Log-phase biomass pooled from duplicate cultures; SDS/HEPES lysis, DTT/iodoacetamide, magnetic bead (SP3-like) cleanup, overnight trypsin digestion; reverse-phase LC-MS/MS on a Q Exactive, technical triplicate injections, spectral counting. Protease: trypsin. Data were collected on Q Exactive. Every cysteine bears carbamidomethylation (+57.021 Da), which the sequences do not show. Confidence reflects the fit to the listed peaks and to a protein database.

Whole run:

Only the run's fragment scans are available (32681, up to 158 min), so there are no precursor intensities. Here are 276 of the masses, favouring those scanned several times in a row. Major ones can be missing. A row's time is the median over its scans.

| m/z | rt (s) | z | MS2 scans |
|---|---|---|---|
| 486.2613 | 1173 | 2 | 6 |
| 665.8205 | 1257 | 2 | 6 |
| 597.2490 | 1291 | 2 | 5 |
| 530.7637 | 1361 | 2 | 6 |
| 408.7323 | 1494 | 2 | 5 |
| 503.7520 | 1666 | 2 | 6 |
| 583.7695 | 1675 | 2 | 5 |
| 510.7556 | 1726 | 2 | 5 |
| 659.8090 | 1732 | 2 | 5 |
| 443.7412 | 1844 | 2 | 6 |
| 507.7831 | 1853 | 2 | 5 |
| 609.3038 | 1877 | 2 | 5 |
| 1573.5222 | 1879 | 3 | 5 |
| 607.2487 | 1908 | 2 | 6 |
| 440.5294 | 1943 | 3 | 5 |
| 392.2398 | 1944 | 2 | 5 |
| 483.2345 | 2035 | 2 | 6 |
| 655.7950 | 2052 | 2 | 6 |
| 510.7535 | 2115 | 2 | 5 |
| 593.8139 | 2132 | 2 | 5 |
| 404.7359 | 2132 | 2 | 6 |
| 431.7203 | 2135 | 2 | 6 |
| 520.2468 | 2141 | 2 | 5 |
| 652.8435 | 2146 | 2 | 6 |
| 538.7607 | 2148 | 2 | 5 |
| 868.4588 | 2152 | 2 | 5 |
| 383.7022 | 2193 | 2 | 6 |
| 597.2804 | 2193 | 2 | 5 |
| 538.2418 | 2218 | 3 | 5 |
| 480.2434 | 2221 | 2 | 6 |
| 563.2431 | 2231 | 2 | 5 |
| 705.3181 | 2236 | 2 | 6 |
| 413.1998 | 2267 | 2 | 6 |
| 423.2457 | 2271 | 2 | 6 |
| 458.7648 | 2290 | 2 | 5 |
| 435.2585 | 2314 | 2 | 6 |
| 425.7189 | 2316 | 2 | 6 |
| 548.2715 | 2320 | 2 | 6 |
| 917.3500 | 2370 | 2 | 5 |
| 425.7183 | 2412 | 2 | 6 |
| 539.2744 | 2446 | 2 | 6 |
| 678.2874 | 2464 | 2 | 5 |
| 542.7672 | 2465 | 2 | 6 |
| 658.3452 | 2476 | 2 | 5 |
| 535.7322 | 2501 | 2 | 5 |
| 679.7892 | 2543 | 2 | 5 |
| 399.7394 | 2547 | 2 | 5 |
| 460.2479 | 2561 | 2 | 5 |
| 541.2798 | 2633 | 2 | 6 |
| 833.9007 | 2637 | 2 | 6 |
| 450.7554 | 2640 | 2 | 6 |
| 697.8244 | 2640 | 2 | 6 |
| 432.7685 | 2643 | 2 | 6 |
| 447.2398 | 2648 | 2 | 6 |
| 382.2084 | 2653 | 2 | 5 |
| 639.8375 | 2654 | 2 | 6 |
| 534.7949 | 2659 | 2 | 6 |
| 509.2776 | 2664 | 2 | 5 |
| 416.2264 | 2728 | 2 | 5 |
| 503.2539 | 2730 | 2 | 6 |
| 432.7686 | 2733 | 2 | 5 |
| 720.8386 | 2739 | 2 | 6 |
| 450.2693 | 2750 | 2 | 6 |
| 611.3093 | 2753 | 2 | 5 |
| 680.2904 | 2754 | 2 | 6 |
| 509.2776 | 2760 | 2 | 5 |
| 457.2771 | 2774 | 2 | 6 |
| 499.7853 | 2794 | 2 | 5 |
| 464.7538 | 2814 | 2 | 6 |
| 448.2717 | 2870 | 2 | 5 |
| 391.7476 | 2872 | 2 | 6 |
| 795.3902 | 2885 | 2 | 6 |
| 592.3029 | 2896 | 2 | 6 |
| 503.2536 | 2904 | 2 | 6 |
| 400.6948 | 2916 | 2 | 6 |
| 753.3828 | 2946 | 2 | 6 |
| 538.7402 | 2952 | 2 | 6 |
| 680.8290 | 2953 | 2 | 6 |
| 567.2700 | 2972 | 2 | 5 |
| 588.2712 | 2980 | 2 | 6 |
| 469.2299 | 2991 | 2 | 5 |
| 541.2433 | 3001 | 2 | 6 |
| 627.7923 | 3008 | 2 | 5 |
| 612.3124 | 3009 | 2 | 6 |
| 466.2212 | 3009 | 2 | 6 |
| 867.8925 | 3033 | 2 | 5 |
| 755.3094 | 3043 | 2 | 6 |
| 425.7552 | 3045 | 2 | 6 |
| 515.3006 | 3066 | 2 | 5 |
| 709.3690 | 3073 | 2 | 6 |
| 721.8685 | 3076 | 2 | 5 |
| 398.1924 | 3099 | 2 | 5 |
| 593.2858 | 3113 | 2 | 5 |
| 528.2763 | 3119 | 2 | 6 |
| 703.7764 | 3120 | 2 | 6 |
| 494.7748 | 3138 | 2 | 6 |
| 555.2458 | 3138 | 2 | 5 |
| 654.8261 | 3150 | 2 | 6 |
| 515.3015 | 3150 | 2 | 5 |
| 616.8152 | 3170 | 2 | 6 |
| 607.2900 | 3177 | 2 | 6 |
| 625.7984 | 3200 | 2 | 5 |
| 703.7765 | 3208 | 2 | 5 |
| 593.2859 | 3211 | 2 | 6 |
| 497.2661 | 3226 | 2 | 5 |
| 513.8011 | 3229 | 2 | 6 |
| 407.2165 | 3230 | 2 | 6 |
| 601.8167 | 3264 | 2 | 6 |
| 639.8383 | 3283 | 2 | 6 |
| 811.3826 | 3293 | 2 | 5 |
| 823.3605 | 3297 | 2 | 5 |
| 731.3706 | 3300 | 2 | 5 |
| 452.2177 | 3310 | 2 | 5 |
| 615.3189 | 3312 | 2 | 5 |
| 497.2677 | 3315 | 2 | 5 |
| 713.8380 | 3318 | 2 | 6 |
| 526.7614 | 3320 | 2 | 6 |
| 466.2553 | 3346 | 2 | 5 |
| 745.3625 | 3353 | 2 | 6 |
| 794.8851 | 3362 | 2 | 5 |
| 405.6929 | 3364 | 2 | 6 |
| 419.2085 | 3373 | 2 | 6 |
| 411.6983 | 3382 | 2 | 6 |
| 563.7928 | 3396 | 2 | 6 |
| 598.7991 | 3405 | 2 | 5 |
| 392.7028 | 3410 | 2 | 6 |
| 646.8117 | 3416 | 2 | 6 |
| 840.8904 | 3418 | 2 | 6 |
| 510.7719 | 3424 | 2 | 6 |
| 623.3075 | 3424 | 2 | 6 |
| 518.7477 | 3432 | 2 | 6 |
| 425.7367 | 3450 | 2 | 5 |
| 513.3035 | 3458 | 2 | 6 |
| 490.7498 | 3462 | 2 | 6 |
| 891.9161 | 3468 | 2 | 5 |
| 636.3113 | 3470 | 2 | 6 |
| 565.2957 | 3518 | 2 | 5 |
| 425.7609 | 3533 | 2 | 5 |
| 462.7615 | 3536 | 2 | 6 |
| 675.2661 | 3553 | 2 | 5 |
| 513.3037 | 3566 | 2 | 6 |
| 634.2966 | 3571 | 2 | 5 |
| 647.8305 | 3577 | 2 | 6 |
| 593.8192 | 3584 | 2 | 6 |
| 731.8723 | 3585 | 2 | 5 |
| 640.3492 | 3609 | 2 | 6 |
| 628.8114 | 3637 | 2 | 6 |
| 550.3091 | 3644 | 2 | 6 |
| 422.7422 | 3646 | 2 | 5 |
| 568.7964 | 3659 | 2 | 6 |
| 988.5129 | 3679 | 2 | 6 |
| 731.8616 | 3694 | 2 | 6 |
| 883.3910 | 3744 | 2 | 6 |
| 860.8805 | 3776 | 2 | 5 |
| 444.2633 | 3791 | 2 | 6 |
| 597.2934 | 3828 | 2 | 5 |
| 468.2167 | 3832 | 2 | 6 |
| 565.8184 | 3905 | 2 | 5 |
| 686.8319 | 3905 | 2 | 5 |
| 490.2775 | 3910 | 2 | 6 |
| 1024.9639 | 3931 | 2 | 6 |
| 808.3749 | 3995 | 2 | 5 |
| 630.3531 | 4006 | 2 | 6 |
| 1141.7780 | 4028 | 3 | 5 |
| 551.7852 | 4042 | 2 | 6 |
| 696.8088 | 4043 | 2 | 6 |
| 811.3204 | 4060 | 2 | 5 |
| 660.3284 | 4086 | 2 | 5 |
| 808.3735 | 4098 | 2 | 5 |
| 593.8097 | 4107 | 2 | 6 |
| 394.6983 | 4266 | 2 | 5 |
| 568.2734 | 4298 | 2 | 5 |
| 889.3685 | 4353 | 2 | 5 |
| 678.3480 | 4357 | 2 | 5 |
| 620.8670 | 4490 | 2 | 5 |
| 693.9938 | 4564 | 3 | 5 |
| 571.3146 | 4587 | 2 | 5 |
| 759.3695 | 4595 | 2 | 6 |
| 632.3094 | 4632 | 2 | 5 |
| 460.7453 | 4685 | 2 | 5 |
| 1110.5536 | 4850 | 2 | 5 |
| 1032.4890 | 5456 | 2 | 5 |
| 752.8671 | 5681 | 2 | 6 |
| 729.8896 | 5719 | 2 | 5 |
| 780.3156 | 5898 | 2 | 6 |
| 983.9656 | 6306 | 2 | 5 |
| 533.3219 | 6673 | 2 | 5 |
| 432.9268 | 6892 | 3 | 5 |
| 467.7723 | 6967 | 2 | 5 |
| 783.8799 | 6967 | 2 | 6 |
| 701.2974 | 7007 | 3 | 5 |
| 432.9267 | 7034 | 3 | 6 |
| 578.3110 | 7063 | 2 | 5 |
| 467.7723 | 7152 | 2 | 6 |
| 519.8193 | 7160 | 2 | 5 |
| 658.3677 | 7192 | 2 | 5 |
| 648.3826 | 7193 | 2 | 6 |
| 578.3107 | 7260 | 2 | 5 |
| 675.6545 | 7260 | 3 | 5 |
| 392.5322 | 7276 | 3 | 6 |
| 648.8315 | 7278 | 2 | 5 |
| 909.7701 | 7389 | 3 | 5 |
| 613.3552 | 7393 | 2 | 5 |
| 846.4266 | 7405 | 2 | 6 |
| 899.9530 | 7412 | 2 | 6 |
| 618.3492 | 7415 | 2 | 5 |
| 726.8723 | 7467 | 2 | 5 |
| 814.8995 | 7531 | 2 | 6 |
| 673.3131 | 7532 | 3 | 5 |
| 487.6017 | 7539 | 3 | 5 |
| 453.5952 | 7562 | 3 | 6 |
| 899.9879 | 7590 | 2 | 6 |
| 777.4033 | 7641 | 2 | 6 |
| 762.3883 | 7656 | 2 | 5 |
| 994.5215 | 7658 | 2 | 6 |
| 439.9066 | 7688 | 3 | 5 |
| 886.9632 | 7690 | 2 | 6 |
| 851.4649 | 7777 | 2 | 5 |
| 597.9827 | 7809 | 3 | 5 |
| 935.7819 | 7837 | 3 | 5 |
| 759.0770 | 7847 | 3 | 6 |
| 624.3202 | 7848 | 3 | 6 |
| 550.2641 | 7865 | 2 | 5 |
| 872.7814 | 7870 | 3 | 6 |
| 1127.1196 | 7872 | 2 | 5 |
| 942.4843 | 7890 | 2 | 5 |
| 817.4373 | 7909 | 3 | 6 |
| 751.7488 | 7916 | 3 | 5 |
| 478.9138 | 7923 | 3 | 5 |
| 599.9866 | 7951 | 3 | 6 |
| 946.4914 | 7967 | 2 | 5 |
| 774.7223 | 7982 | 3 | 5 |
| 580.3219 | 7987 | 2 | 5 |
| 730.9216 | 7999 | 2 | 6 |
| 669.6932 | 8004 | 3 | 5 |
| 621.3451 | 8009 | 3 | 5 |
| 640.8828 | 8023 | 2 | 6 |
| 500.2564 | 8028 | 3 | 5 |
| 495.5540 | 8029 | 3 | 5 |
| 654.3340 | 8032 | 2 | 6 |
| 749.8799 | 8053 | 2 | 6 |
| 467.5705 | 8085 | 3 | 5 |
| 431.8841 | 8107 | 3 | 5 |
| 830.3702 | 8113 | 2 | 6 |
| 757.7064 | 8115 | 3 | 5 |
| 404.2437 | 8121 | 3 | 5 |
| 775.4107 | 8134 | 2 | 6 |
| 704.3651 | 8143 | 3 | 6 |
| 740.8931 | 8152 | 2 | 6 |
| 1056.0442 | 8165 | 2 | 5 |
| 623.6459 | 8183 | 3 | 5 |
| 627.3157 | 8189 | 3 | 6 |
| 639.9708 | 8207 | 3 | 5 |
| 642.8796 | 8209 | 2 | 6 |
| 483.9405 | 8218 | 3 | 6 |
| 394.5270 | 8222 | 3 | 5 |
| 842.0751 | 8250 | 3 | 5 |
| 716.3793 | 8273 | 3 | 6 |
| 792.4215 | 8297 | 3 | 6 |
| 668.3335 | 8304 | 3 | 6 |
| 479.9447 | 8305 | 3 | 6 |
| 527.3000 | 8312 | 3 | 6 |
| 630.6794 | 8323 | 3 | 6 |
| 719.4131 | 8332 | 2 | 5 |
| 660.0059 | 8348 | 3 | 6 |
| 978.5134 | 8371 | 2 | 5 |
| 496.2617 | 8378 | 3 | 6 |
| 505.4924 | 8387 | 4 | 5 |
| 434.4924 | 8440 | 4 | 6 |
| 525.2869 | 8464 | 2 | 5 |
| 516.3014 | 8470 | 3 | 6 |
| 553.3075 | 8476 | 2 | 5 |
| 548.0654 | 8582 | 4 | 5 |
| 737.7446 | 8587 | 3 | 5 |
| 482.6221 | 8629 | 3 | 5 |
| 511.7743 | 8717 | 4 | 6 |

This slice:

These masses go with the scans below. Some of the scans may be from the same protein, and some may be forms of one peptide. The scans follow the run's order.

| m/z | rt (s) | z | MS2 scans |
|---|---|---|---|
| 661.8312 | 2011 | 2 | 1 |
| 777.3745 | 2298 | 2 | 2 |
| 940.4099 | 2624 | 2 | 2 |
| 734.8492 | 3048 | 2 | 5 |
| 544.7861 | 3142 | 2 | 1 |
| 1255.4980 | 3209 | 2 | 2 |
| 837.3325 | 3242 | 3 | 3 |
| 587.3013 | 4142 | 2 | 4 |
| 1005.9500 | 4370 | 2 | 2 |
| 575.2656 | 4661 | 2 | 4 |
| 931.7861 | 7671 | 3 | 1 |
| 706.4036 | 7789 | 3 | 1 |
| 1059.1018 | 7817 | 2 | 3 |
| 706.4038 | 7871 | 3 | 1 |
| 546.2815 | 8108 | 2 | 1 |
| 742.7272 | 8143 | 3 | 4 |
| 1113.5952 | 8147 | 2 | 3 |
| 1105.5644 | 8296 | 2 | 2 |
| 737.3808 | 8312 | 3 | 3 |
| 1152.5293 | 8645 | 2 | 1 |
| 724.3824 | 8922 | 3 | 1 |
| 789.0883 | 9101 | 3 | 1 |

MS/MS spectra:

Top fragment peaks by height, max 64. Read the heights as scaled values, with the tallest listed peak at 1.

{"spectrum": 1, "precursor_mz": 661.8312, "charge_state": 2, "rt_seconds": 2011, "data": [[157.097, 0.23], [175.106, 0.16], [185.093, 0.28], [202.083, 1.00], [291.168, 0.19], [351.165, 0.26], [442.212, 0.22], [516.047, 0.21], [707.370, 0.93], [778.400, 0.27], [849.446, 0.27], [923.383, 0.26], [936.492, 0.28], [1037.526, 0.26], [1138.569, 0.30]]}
Fragment ions: 291.168 [y(3) +SGK], 707.370 [y(7)], 778.400 [y(8) +A], 849.446 [y(9) +A], 936.492 [y(10) +S], 1037.526 [y(11) +T], 1138.569 [y(12) +T], 185.093 [b(2) +SP], 157.097 [a(2)]
Top hit: SPTTSAAPVGYSGK (confidence 0.99)

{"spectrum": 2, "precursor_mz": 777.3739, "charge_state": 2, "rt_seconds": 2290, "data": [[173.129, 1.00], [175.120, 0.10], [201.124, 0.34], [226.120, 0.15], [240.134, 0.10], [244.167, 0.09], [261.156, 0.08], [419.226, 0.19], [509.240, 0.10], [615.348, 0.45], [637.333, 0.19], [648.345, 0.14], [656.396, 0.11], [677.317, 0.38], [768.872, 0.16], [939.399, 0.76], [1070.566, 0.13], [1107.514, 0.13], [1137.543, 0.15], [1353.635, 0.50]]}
Fragment ions: 261.156 [y(2) +NK], 419.226 [y(4) +GT], 615.348 [y(6) +PV], 1137.543 [y(12)], 1353.635 [y(14) +SE], 677.317 [y(14)^2], 201.124 [b(2) +TV], 939.399 [b(10)], 173.129 [a(2)], 768.872 [parent-NH3^2]
Top hit: TVSEGGTVADPVGTNK with a sodium ion in place of a proton (+21.982 Da) (unlocalised) (confidence 0.40) / other (confidence 0.60)

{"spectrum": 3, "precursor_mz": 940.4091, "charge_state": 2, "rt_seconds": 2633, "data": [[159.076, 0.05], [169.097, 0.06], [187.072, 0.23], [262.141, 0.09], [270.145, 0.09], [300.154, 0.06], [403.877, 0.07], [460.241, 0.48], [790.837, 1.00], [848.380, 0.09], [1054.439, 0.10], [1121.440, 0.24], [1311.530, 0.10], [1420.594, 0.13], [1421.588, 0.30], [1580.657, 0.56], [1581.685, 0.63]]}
Fragment ions: 262.141 [y(2) +DK], 460.241 [y(4) +PT], 1054.439 [y(10)], 1311.530 [y(13) +AAD], 1580.657 [y(16) +PAT], 790.837 [y(16)^2], 187.072 [b(2) +DA], 300.154 [b(3) +I], 1420.594 [b(15)], 159.076 [a(2)], 169.097 [int. PA], 270.145 [int. PAT]
Top hit: DAIPATAADGEGEAEPTDK + a sodium ion in place of a proton (+21.982 Da) (site open) (confidence 0.40) / other (confidence 0.60)

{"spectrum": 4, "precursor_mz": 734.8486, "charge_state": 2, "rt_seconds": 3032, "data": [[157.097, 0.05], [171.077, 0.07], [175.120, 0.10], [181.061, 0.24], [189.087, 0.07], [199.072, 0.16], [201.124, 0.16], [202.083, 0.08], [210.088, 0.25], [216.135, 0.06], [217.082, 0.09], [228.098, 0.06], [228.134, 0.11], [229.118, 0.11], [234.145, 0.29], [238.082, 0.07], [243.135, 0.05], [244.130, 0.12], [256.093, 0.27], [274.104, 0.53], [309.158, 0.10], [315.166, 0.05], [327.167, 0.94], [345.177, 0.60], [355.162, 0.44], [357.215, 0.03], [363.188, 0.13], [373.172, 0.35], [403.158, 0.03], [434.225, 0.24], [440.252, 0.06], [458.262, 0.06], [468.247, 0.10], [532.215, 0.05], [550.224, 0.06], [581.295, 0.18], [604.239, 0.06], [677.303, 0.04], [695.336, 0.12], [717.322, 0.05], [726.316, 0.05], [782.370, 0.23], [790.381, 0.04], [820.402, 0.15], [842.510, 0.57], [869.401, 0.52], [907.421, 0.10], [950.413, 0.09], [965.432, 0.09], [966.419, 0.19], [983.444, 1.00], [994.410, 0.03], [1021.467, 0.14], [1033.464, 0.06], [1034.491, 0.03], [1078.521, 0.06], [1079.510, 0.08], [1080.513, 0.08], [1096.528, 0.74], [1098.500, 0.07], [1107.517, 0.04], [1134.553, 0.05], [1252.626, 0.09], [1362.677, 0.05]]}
Fragment ions: 234.145 [y(2) +SK], 363.188 [y(3) +E], 434.225 [y(4) +A], 581.295 [y(5) +F], 695.336 [y(6) +N], 782.370 [y(7) +S], 869.401 [y(8) +S], 983.444 [y(9) +N], 1096.528 [y(10) +I], 1252.626 [y(12) +GV], 217.082 [b(2) +ES], 274.104 [b(3) +G], 373.172 [b(4) +V], 216.135 [y(2)-H2O], 345.177 [y(3)-H2O], 965.432 [y(9)-H2O], 966.419 [y(9)-NH3], 1078.521 [y(10)-H2O], 1079.510 [y(10)-NH3], 199.072 [b(2)-H2O], 256.093 [b(3)-H2O], 355.162 [b(4)-H2O], 468.247 [b(5)-H2O], 189.087 [a(2)], 157.097 [int. GV], 202.083 [int. NS], 228.134 [int. IN], 244.130 [int. SGV], 315.166 [int. INS], 357.215 [int. SGVI], 403.158 [int. NSSN], 1080.513 [y(10)-NH3+i]
Top hit: ESGVINSSNFAESK (confidence 0.99)

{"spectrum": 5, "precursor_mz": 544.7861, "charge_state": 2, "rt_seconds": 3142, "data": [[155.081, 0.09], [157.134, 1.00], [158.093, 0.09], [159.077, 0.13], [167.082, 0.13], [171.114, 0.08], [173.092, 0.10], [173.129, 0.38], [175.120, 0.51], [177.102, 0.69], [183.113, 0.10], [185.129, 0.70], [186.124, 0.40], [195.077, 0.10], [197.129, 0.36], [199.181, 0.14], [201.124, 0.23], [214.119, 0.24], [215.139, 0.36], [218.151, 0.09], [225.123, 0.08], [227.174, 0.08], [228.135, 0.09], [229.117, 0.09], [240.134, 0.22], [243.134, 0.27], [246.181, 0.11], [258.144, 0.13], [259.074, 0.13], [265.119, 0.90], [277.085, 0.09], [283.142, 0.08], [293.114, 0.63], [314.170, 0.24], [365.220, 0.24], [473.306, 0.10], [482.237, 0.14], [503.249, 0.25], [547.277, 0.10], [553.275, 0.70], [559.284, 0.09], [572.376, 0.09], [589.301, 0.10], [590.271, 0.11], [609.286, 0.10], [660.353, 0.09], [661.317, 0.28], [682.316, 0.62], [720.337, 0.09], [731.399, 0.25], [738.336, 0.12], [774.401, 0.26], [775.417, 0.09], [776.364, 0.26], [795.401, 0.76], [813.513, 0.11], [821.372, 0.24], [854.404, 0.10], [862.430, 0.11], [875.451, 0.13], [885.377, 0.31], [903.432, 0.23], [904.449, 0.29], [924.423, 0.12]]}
Fragment ions: 246.181 [y(2) +VK], 661.317 [y(6)], 774.401 [y(7) +I], 903.432 [y(8) +E], 185.129 [b(2) +AL], 314.170 [b(3) +E], 924.423 [b(9)-NH3], 157.134 [a(2)]
Top hit: ALEIDGENVK via the M+1 peak (confidence 0.55) / other (confidence 0.45)

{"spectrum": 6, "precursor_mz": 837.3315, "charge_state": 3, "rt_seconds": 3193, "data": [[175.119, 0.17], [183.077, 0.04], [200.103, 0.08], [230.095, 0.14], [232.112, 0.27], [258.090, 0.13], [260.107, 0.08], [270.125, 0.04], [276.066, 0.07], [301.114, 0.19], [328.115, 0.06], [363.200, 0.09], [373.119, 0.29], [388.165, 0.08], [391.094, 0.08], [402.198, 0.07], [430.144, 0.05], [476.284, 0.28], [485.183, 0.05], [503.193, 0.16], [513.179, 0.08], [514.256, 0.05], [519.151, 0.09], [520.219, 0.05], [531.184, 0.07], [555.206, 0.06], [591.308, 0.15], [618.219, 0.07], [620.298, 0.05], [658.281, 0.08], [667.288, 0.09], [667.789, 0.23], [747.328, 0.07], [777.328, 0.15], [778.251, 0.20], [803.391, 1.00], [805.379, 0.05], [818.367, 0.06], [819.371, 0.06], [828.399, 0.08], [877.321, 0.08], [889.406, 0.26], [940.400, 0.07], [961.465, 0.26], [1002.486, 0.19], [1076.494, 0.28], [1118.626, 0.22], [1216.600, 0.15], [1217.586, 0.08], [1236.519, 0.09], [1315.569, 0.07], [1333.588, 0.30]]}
Fragment ions: 175.119 [y(1) +R], 363.200 [y(3) +ST], 476.284 [y(4) +L], 591.308 [y(5) +D], 803.391 [y(7) +PD], 402.198 [y(7)^2], 961.465 [y(9) +GT], 1076.494 [y(10) +D], 1236.519 [y(11) +C], 667.288 [y(12)^2 +P], 260.107 [b(2) +CV], 388.165 [b(3) +Q], 503.193 [b(4) +D], 778.251 [b(6) +CD], 877.321 [b(7) +V], 1315.569 [y(12)-H2O], 658.281 [y(12)-H2O^2], 485.183 [b(4)-H2O], 232.112 [a(2)], 230.095 [int. PC-CO], 258.090 [int. PC], 276.066 [int. DC], 301.114 [int. AGGD], 328.115 [int. PDD], 373.119 [int. DPC], 391.094 [int. DCD], 519.151 [int. QDCD], 531.184 [int. PCDGT]
Top hit: CVQDCDVAGGDPCDGTPDDLSTR (confidence 0.99)

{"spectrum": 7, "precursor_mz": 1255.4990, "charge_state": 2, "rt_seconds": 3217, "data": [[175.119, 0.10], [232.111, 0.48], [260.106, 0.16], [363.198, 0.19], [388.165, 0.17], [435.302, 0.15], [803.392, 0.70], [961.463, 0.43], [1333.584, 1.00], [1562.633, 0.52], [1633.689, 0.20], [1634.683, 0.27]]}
Same neutral mass as scan 6, in a different charge state and at about the same time. Recurring here: that scan's b(2), b(3), y(1), y(3), y(7) and y(9).
Fragment ions: 175.119 [y(1) +R], 363.198 [y(3) +ST], 803.392 [y(7)], 961.463 [y(9) +GT], 1333.584 [y(12) +PCD], 1562.633 [y(15) +GGD], 1633.689 [y(16) +A], 260.106 [b(2) +CV], 388.165 [b(3) +Q], 232.111 [a(2)], 1634.683 [y(16)+i]
Top hit: CVQDCDVAGGDPCDGTPDDLSTR (confidence 0.90)

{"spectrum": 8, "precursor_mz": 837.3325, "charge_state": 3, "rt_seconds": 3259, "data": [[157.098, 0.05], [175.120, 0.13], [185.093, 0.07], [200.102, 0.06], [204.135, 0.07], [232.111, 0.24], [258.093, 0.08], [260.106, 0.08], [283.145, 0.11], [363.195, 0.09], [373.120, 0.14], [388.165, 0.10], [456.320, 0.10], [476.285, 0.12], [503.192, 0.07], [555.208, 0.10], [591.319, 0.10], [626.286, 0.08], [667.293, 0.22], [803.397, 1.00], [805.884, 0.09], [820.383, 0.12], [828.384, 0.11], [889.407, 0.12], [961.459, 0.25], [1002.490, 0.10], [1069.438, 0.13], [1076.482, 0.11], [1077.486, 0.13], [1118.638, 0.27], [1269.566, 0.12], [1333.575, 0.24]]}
Same precursor as scan 6. The peaks in common include that scan's y(1), y(3), y(4), y(5), y(7), y(9), y(10) and y(12)^2.
Fragment ions: 175.120 [y(1) +R], 363.195 [y(3) +ST], 476.285 [y(4) +L], 591.319 [y(5) +D], 803.397 [y(7) +PD], 961.459 [y(9) +GT], 1076.482 [y(10) +D], 1333.575 [y(12) +PC], 667.293 [y(12)^2], 260.106 [b(2) +CV], 388.165 [b(3) +Q], 503.192 [b(4) +D], 232.111 [a(2)], 258.093 [int. PC], 373.120 [int. DPC], 1077.486 [y(10)+i]
Top hit: CVQDCDVAGGDPCDGTPDDLSTR (confidence 0.99)

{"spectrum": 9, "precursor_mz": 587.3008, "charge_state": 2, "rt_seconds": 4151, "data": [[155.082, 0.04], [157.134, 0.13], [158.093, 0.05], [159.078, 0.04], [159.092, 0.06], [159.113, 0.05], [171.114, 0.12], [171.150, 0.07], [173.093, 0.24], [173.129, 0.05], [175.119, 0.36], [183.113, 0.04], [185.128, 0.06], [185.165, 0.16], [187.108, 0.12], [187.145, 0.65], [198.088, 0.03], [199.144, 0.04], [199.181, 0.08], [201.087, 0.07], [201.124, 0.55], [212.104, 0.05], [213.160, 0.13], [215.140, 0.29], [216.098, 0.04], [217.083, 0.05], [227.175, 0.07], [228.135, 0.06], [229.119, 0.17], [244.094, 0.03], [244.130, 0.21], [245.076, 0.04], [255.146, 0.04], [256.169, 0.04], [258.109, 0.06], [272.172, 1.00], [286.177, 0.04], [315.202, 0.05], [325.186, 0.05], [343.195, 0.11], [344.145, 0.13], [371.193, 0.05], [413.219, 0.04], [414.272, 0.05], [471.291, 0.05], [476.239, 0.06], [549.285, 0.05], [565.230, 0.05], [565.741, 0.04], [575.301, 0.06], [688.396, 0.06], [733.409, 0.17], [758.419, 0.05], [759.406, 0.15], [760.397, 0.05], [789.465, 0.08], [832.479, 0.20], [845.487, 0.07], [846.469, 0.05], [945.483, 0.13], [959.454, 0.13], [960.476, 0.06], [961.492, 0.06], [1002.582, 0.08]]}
Fragment ions: no ion series assigned
Top hit: unassigned
Several fragments fit a peptide of similar m/z: TAAVVALTSVDK, 2+, precursor 587.84. Ions: 173.093 [b(2)], 244.130 [b(3)], 343.195 [b(4)], 549.285 [y(5)], 733.409 [y(7)], 832.479 [y(8)], 1002.582 [y(10)]

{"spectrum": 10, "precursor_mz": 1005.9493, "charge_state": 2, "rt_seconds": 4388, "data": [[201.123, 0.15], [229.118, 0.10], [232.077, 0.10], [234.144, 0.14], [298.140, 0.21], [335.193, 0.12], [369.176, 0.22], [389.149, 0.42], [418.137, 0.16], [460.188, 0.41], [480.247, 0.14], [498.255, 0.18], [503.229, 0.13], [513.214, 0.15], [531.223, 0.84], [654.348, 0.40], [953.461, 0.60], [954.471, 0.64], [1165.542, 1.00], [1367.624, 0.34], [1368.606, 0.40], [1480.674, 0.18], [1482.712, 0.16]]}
Fragment ions: 234.144 [y(2) +SK], 335.193 [y(3) +T], 498.255 [y(4) +Y], 654.348 [y(6) +GV], 953.461 [y(9) +PSD], 1165.542 [y(11) +PD], 1480.674 [y(14) +ISD], 229.118 [b(2) +DL], 389.149 [b(3) +C], 460.188 [b(4) +A], 531.223 [b(5) +A], 480.247 [y(4)-H2O], 513.214 [b(5)-H2O], 201.123 [a(2)], 503.229 [a(5)], 232.077 [int. CA], 954.471 [y(9)+i]
Top hit: DLCAAISDPDPSDGVYTSK (confidence 0.99)

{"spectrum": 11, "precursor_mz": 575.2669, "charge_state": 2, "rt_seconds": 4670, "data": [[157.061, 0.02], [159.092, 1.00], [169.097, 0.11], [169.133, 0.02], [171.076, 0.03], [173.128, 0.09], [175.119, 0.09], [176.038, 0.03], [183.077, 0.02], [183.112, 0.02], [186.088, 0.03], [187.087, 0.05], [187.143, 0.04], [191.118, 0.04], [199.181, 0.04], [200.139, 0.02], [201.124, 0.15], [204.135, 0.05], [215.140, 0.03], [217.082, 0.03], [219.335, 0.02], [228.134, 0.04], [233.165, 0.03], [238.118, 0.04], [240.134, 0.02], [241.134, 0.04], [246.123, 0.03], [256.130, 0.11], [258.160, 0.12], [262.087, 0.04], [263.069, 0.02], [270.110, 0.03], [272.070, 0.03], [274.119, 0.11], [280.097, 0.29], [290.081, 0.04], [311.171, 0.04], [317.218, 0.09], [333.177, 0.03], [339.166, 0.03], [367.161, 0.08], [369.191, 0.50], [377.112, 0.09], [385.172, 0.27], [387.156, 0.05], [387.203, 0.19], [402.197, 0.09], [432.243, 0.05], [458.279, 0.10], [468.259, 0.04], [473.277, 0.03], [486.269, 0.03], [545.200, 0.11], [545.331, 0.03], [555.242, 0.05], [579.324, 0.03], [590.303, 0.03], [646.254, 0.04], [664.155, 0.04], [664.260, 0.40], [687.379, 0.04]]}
Fragment ions: 280.097 [y(2) +CT], 664.260 [y(6)], 201.124 [b(2) +LS], 387.203 [b(3) +W], 486.269 [b(4) +V], 262.087 [y(2)-H2O], 646.254 [y(6)-H2O], 183.112 [b(2)-H2O], 369.191 [b(3)-H2O], 468.259 [b(4)-H2O], 173.128 [a(2)], 458.279 [a(4)], 169.097 [int. PA], 217.082 [int. SE], 238.118 [int. PAS-H2O], 246.123 [int. SW-CO], 256.130 [int. PAS], 272.070 [int. EC-H2O], 274.119 [int. SW], 290.081 [int. EC], 377.112 [int. SEC], 385.172 [int. PASE], 545.200 [int. PASEC], 159.092 [immonium W]
Top hit: LSWVPASECT (confidence 0.60) / other (confidence 0.40)

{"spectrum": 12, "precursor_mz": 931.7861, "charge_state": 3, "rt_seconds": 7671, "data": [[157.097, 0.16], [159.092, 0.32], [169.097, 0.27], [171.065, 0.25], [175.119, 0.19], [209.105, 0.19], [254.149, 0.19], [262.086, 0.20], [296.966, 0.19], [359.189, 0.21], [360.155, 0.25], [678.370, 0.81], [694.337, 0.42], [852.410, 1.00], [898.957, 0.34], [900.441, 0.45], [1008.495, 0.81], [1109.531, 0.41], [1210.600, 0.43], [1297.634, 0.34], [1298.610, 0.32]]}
Fragment ions: 694.337 [y(7)], 852.410 [y(9) +SA], 1008.495 [y(11) +GV], 1109.531 [y(12) +T], 1210.600 [y(13) +T], 1297.634 [y(14) +S], 209.105 [b(2) +AH], 678.370 [b(6)], 157.097 [int. GV], 262.086 [int. TC], 159.092 [immonium W]
Top hit: AHLGWIPSATCEAVSTTGVSASSTGTNK via the M+3 peak (confidence 0.90)

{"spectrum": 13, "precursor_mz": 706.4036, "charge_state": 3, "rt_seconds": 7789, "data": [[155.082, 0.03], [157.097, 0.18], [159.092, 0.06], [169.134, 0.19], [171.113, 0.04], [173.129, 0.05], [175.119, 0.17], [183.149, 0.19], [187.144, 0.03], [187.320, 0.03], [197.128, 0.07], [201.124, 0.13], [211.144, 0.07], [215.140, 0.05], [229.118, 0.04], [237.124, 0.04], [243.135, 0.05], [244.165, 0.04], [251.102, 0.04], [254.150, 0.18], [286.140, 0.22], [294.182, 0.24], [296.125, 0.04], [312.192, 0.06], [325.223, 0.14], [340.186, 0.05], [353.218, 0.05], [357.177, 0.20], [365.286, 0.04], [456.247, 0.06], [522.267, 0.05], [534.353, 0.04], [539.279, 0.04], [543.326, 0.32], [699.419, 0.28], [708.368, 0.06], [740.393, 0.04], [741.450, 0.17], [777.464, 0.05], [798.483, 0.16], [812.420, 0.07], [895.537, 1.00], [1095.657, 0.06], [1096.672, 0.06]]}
Fragment ions: 175.119 [y(1) +R], 543.326 [y(5)], 699.419 [y(7) +GV], 798.483 [y(8) +V], 895.537 [y(9) +P], 1095.657 [y(11) +TV], 157.097 [b(2) +GV], 286.140 [b(3) +E], 357.177 [b(4) +A], 456.247 [b(5) +V], 812.420 [b(9)], 169.134 [int. VP-CO], 171.113 [int. AV], 173.129 [int. TV-CO], 183.149 [int. PI-CO], 187.144 [int. IT-CO], 197.128 [int. VP], 201.124 [int. TV], 211.144 [int. PI], 215.140 [int. IT], 229.118 [int. VE], 254.150 [int. PVG], 294.182 [int. PIT-H2O], 312.192 [int. PIT], 353.218 [int. VPVG]
Top hit: GVEAVDLGAPITVPVGVPTLGR (confidence 0.99)

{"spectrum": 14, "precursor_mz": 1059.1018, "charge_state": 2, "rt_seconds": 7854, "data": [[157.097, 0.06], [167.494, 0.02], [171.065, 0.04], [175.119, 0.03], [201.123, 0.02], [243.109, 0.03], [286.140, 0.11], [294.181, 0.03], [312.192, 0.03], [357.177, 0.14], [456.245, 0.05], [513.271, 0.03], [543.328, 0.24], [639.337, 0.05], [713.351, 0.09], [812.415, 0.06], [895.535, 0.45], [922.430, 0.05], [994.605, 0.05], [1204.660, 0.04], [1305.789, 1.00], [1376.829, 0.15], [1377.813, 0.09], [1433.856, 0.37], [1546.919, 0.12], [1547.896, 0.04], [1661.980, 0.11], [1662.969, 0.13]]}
The same neutral mass as scan 13, in a different charge state. Recurring here: that scan's b(2), b(3), b(4), b(5), b(9), y(1), y(5) and y(9).
Fragment ions: 175.119 [y(1) +R], 543.328 [y(5)], 895.535 [y(9)], 994.605 [y(10) +V], 1305.789 [y(13) +PIT], 1376.829 [y(14) +A], 1433.856 [y(15) +G], 1546.919 [y(16) +L], 157.097 [b(2) +GV], 286.140 [b(3) +E], 357.177 [b(4) +A], 456.245 [b(5) +V], 812.415 [b(9)], 1204.660 [b(13)-H2O], 201.123 [int. TV], 294.181 [int. PIT-H2O], 312.192 [int. PIT]
Top hit: GVEAVDLGAPITVPVGVPTLGR (confidence 0.99)

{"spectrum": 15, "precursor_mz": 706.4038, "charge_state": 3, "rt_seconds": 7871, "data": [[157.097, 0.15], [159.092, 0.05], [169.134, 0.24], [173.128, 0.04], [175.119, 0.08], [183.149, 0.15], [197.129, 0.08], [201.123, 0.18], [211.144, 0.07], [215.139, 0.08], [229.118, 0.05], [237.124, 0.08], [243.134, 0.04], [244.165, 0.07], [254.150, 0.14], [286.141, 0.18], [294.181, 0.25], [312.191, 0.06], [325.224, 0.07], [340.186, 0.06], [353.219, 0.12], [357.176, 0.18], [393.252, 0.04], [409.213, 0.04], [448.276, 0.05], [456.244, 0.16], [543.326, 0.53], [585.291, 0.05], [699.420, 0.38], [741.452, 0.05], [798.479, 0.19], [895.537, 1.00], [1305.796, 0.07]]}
The same neutral mass as scan 14, at another charge and at about the same time. Shared peaks include scan 14's b(2), b(3), b(4), b(5), y(1), y(5), y(9) and y(13).
Fragment ions: 175.119 [y(1) +R], 543.326 [y(5)], 699.420 [y(7) +GV], 798.479 [y(8) +V], 895.537 [y(9) +P], 448.276 [y(9)^2], 1305.796 [y(13)], 157.097 [b(2) +GV], 286.141 [b(3) +E], 357.176 [b(4) +A], 456.244 [b(5) +V], 169.134 [int. VP-CO], 173.128 [int. TV-CO], 183.149 [int. PI-CO], 197.129 [int. VP], 201.123 [int. TV], 211.144 [int. PI], 215.139 [int. IT], 229.118 [int. VE], 254.150 [int. PVG], 294.181 [int. PIT-H2O], 312.191 [int. PIT], 353.219 [int. VPVG]
Top hit: GVEAVDLGAPITVPVGVPTLGR (confidence 0.90)

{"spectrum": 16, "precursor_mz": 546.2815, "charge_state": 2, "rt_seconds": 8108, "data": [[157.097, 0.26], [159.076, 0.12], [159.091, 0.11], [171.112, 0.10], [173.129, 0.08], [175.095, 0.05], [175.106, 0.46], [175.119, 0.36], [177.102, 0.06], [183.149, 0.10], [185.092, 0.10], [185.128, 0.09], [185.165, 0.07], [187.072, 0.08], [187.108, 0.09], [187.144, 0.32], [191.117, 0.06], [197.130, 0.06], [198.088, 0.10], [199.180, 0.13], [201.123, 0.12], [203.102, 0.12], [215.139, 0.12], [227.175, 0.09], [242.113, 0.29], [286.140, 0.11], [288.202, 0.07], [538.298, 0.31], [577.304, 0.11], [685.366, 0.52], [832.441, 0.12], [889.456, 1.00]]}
Fragment ions: 175.119 [y(1) +R], 538.298 [y(4) +SLY], 685.366 [y(5) +F], 832.441 [y(6) +F], 889.456 [y(7) +G], 203.102 [b(2) +TT], 185.092 [b(2)-H2O], 242.113 [b(3)-H2O], 175.106 [a(2)], 159.076 [int. TG], 173.129 [int. SL-CO], 201.123 [int. SL]
Top hit: TTGFFSLYR (confidence 0.99)

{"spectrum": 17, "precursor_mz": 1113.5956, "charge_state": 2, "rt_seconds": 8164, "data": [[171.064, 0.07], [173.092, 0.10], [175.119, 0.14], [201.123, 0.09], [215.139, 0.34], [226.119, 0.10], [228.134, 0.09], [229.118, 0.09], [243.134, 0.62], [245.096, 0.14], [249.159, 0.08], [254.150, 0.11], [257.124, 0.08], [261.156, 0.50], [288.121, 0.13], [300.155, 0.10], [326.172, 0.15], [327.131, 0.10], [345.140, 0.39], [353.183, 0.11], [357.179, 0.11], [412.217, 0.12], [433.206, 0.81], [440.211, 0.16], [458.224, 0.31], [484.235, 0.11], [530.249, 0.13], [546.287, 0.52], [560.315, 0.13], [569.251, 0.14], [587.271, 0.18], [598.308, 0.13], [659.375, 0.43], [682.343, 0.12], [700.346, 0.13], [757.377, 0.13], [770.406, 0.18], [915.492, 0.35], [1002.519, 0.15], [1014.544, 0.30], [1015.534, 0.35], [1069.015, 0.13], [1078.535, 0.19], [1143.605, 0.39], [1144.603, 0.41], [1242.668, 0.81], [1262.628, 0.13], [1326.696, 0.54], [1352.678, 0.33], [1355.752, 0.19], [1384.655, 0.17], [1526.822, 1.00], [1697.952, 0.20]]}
Fragment ions: 261.156 [y(2) +NK], 433.206 [y(4) +GD], 546.287 [y(5) +L], 659.375 [y(6) +L], 915.492 [y(8) +QQ], 1014.544 [y(9) +V], 1143.605 [y(10) +E], 1242.668 [y(11) +V], 1355.752 [y(12) +I], 1526.822 [y(14) +GN], 243.134 [b(2) +IE], 530.249 [b(5) +TAD], 587.271 [b(6) +G], 700.346 [b(7) +I], 757.377 [b(8) +G], 770.406 [y(7)-NH3], 326.172 [b(3)-H2O], 569.251 [b(6)-H2O], 682.343 [b(7)-H2O], 215.139 [a(2)], 173.092 [int. TA], 201.123 [int. VE-CO], 228.134 [int. NI], 229.118 [int. VE], 257.124 [int. QQ], 288.121 [int. TAD], 345.140 [int. TADG], 357.179 [int. EVQ], 1144.603 [y(10)+i]
Top hit: IETADGIGNIVEVQQLLGDNK (confidence 0.90)

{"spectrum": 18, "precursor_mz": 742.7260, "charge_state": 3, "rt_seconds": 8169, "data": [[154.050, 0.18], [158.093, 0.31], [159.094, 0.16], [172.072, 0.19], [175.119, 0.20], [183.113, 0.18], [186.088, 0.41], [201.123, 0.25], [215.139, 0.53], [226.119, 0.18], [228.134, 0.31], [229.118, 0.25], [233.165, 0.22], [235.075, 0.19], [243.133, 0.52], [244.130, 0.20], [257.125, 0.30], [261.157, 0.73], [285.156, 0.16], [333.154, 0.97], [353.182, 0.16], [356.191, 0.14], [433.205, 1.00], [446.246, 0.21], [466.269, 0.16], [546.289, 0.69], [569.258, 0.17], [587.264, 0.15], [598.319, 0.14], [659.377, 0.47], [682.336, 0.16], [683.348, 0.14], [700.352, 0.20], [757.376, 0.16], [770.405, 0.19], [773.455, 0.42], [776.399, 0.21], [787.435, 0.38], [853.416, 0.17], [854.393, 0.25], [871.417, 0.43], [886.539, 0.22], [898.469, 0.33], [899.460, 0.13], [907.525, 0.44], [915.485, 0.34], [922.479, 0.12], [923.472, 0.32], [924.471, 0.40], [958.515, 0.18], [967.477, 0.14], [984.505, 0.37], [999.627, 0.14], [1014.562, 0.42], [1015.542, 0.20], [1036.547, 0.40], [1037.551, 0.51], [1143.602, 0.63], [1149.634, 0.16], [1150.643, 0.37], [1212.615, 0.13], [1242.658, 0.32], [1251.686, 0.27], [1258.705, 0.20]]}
The same neutral mass as scan 17, in a different charge state and at about the same time. Recurring here: that scan's y(2), y(4), y(5), y(6), y(8), y(9), y(10) and y(11).
Fragment ions: 261.157 [y(2) +NK], 433.205 [y(4) +GD], 546.289 [y(5) +L], 659.377 [y(6) +L], 787.435 [y(7) +Q], 915.485 [y(8) +Q], 1014.562 [y(9) +V], 1143.602 [y(10) +E], 1242.658 [y(11) +V], 243.133 [b(2) +IE], 587.264 [b(6)], 700.352 [b(7) +I], 757.376 [b(8) +G], 871.417 [b(9) +N], 984.505 [b(10) +I], 1212.615 [b(12) +VE], 244.130 [y(2)-NH3], 770.405 [y(7)-NH3], 898.469 [y(8)-NH3], 569.258 [b(6)-H2O], 682.336 [b(7)-H2O], 853.416 [b(9)-H2O], 854.393 [b(9)-NH3], 967.477 [b(10)-NH3], 215.139 [a(2)], 172.072 [int. GN], 201.123 [int. VE-CO], 228.134 [int. NI], 229.118 [int. VE], 257.125 [int. QQ], 285.156 [int. IGN], 356.191 [int. VQQ]
Top hit: IETADGIGNIVEVQQLLGDNK (confidence 0.99)

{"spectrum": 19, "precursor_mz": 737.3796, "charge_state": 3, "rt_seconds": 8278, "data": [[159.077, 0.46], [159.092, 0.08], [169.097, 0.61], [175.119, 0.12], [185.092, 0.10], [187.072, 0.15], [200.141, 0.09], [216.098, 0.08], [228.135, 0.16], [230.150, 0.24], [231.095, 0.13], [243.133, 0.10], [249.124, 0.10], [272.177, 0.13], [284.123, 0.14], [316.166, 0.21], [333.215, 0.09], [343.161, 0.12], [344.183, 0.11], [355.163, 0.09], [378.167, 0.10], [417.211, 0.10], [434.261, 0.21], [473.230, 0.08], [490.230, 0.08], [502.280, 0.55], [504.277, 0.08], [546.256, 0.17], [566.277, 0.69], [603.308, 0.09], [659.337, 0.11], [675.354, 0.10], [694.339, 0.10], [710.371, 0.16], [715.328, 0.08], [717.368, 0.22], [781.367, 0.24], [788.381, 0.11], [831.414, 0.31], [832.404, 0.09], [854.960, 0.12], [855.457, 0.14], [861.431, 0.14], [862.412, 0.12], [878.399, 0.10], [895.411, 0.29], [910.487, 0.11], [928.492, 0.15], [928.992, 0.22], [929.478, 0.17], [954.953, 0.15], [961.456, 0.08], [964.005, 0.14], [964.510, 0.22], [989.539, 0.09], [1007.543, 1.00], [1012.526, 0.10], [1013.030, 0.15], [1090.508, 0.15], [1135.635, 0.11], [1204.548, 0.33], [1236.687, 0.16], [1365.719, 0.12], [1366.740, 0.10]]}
Fragment ions: no ion series assigned
Top hit: no confident match

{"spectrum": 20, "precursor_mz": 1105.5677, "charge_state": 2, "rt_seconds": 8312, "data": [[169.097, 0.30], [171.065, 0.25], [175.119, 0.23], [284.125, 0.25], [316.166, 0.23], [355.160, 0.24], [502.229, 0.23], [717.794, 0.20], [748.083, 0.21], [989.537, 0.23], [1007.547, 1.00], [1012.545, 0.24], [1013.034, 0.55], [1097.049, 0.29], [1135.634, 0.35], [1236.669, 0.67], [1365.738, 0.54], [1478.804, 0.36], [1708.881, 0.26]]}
Fragment ions: 1007.547 [y(9)], 1135.634 [y(10) +K], 1236.669 [y(11) +T], 1365.738 [y(12) +E], 1478.804 [y(13) +L], 1708.881 [y(15) +TE], 1012.545 [y(18)^2 +PAF], 284.125 [b(3) +DAP], 355.160 [b(4) +A], 502.229 [b(5) +F], 989.537 [y(9)-H2O], 1097.049 [parent-NH3^2], 169.097 [int. AP], 316.166 [int. PAF]
Top hit: DAPAFTELETKP(ox)SIFETGIK (confidence 0.35) / other (confidence 0.65)

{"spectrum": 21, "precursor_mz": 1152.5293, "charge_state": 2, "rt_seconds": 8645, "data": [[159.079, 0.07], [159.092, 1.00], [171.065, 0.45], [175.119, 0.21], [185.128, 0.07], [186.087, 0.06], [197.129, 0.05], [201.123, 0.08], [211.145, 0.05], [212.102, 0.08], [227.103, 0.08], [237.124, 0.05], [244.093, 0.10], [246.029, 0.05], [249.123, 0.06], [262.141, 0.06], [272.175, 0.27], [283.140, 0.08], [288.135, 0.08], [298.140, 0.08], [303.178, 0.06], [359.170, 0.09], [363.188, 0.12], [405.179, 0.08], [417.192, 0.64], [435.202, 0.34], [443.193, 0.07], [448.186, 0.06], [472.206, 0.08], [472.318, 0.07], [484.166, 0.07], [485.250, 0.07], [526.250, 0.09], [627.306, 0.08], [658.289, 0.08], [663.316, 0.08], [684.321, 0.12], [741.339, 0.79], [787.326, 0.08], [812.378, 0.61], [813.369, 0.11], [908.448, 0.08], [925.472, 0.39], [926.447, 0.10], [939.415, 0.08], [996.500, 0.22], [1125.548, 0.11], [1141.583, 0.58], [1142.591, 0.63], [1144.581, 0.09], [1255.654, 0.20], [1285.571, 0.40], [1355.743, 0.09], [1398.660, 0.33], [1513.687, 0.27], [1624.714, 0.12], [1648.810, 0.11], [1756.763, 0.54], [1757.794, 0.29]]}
Fragment ions: 262.141 [y(2) +DK], 363.188 [y(3) +T], 526.250 [y(4) +Y], 627.306 [y(5) +T], 684.321 [y(6) +G], 741.339 [y(7) +G], 812.378 [y(8) +A], 925.472 [y(9) +L], 996.500 [y(10) +A], 1125.548 [y(11) +E], 1285.571 [y(12) +C], 1398.660 [y(13) +L], 1513.687 [y(14) +D], 1756.763 [y(16) +DQ], 249.123 [b(2) +FT], 435.202 [b(3) +W], 663.316 [b(5) +ID], 908.448 [y(9)-NH3], 1624.714 [y(15)-NH3], 417.192 [b(3)-H2O], 185.128 [int. AL], 186.087 [int. AGG], 244.093 [int. DQ], 288.135 [int. TW], 472.206 [int. IDQD], 159.092 [immonium W]
Top hit: FTWIDQDLCEALAGGTYTDK (confidence 0.99)

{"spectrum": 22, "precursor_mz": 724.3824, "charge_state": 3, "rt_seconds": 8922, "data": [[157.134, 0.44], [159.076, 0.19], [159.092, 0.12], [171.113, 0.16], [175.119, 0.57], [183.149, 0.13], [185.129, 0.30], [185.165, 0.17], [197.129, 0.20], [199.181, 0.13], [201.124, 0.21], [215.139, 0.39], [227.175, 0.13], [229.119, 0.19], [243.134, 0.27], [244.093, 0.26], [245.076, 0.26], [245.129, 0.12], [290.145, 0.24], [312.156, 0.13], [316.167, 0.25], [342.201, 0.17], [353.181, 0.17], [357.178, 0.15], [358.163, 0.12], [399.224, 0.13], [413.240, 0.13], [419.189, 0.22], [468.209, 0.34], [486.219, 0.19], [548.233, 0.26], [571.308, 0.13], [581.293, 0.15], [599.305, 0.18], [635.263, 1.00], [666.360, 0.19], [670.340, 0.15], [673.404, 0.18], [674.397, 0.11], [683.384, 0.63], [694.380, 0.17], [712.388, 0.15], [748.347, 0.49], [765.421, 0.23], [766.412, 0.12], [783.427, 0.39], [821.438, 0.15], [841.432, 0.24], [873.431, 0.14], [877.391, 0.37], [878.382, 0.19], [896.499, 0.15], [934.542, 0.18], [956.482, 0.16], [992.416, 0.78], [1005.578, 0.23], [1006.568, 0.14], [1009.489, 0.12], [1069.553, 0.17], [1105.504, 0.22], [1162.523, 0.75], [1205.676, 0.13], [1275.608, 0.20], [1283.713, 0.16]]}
Fragment ions: 175.119 [y(1) +R], 290.145 [y(2) +D], 419.189 [y(3) +E], 548.233 [y(4) +E], 635.263 [y(5) +S], 748.347 [y(6) +L], 877.391 [y(7) +E], 992.416 [y(8) +D], 1105.504 [y(9) +I], 1162.523 [y(10) +G], 1275.608 [y(11) +L], 243.134 [b(2) +EL], 486.219 [b(4) +QD], 599.305 [b(5) +I], 712.388 [b(6) +I], 783.427 [b(7) +A], 956.482 [y(17)-NH3^2], 353.181 [b(3)-H2O], 468.209 [b(4)-H2O], 581.293 [b(5)-H2O], 694.380 [b(6)-H2O], 765.421 [b(7)-H2O], 215.139 [a(2)], 571.308 [a(5)], 157.134 [int. IA-CO], 171.113 [int. LG], 185.129 [int. IA], 199.181 [int. II-CO], 201.124 [int. LS], 227.175 [int. II], 229.119 [int. DI], 244.093 [int. QD], 245.076 [int. DE], 342.201 [int. DII], 357.178 [int. LQD], 358.163 [int. IDE], 399.224 [int. LGID], 413.240 [int. DIIA]
Top hit: ELQDIIAILGIDELSEEDR (confidence 0.90)

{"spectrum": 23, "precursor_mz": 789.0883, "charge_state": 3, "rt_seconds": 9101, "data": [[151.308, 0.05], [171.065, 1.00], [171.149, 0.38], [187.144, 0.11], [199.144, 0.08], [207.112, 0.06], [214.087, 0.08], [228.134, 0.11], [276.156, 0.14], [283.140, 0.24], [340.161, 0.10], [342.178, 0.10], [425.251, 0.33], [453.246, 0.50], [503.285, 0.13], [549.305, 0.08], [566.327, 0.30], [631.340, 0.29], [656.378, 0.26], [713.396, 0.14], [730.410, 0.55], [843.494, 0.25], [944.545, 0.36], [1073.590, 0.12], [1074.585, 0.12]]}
Fragment ions: 276.156 [y(2) +EK], 503.285 [y(4) +NL], 631.340 [y(5) +Q], 730.410 [y(6) +V], 843.494 [y(7) +I], 944.545 [y(8) +T], 1073.590 [y(9) +E], 199.144 [b(2) +VV], 171.149 [a(2)], 228.134 [int. VQ], 283.140 [int. PGQ], 340.161 [int. PGQG], 342.178 [int. VQN], 453.246 [int. PGQGI], 566.327 [int. PGQGII], 1074.585 [y(9)+i]
Top hit: VVPGQGIIFM(ox)SFETIVQNLEK (confidence 0.90)

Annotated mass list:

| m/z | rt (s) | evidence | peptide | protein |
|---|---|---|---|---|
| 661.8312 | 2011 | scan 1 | SPTTSAAPVGYSGK | Copper induced cell-surface protein (B8CAV0) |
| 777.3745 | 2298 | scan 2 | TVSEGGTVADPVGTNK with a sodium ion in place of a proton (+21.982 Da); the site is not settled (only a guess) | Copper induced cell-surface protein (B8CAV0), if the peptide is right |
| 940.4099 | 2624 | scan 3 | DAIPATAADGEGEAEPTDK and a sodium ion in place of a proton (+21.982 Da), position not fixed by the fragments (only a guess) | Copper induced cell-surface protein (B8CAV0), if the peptide is right |
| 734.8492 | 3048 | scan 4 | ESGVINSSNFAESK | atpB |
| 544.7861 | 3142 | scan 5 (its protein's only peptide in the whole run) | ALEIDGENVK via the M+1 peak (uncertain) | peptidylprolyl isomerase (B5YLN9), if the peptide is right (rests on one peptide) |
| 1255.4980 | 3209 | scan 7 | CVQDCDVAGGDPCDGTPDDLSTR | Copper induced cell-surface protein (B8CAV0) |
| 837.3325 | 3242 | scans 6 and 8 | CVQDCDVAGGDPCDGTPDDLSTR | Copper induced cell-surface protein (B8CAV0) |
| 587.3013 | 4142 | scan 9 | unassigned | - |
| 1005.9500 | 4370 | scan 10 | DLCAAISDPDPSDGVYTSK | Copper induced cell-surface protein (B8CAV0) |
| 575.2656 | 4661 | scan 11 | LSWVPASECT (uncertain) | Copper induced cell-surface protein (B8CAV0), if the peptide is right |
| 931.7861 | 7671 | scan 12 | AHLGWIPSATCEAVSTTGVSASSTGTNK via the M+3 peak | Copper induced cell-surface protein (B8CAV0) |
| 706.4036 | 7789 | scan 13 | GVEAVDLGAPITVPVGVPTLGR | atpB |
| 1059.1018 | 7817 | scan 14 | GVEAVDLGAPITVPVGVPTLGR | atpB |
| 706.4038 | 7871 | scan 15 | GVEAVDLGAPITVPVGVPTLGR | atpB |
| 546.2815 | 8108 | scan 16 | TTGFFSLYR | Mitochondriale tricarboxylate carrier protein (B8BU97) |
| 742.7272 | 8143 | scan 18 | IETADGIGNIVEVQQLLGDNK | atpB |
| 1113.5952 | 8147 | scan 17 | IETADGIGNIVEVQQLLGDNK | atpB |
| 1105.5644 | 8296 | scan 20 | DAPAFTELETKP(ox)SIFETGIK (only a guess) | atpB, if the peptide is right |
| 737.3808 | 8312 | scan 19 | unassigned | - |
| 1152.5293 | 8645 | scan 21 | FTWIDQDLCEALAGGTYTDK | Copper induced cell-surface protein (B8CAV0) |
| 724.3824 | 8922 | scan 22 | ELQDIIAILGIDELSEEDR | atpB |
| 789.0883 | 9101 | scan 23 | VVPGQGIIFM(ox)SFETIVQNLEK | Mitochondriale tricarboxylate carrier protein (B8BU97) |

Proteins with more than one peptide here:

- Scans 1, 6, 7, 8, 10, 12 and 21: 5 peptides of Copper induced cell-surface protein (THAPSDRAFT_24571, B8CAV0, Thalassiosira pseudonana). These scans cover residues 169-182, 236-263, 311-330, 457-475 and 485-507 of its 602 residues. Scans 2, 3 and 11 may belong here too.
- Scans 4, 13, 14, 15, 17, 18 and 22: 4 peptides of ATP synthase subunit beta, chloroplastic (atpB, A0T0R6, Thalassiosira pseudonana). These scans cover residues 36-56, 71-92, 201-214 and 383-401 of its 474 residues. Scan 20 may belong here too.
- Scans 16 and 23: 2 peptides of Mitochondriale tricarboxylate carrier protein (THAPSDRAFT_31818, B8BU97, Thalassiosira pseudonana). These scans cover residues 51-59 and 252-272 of its 277 residues.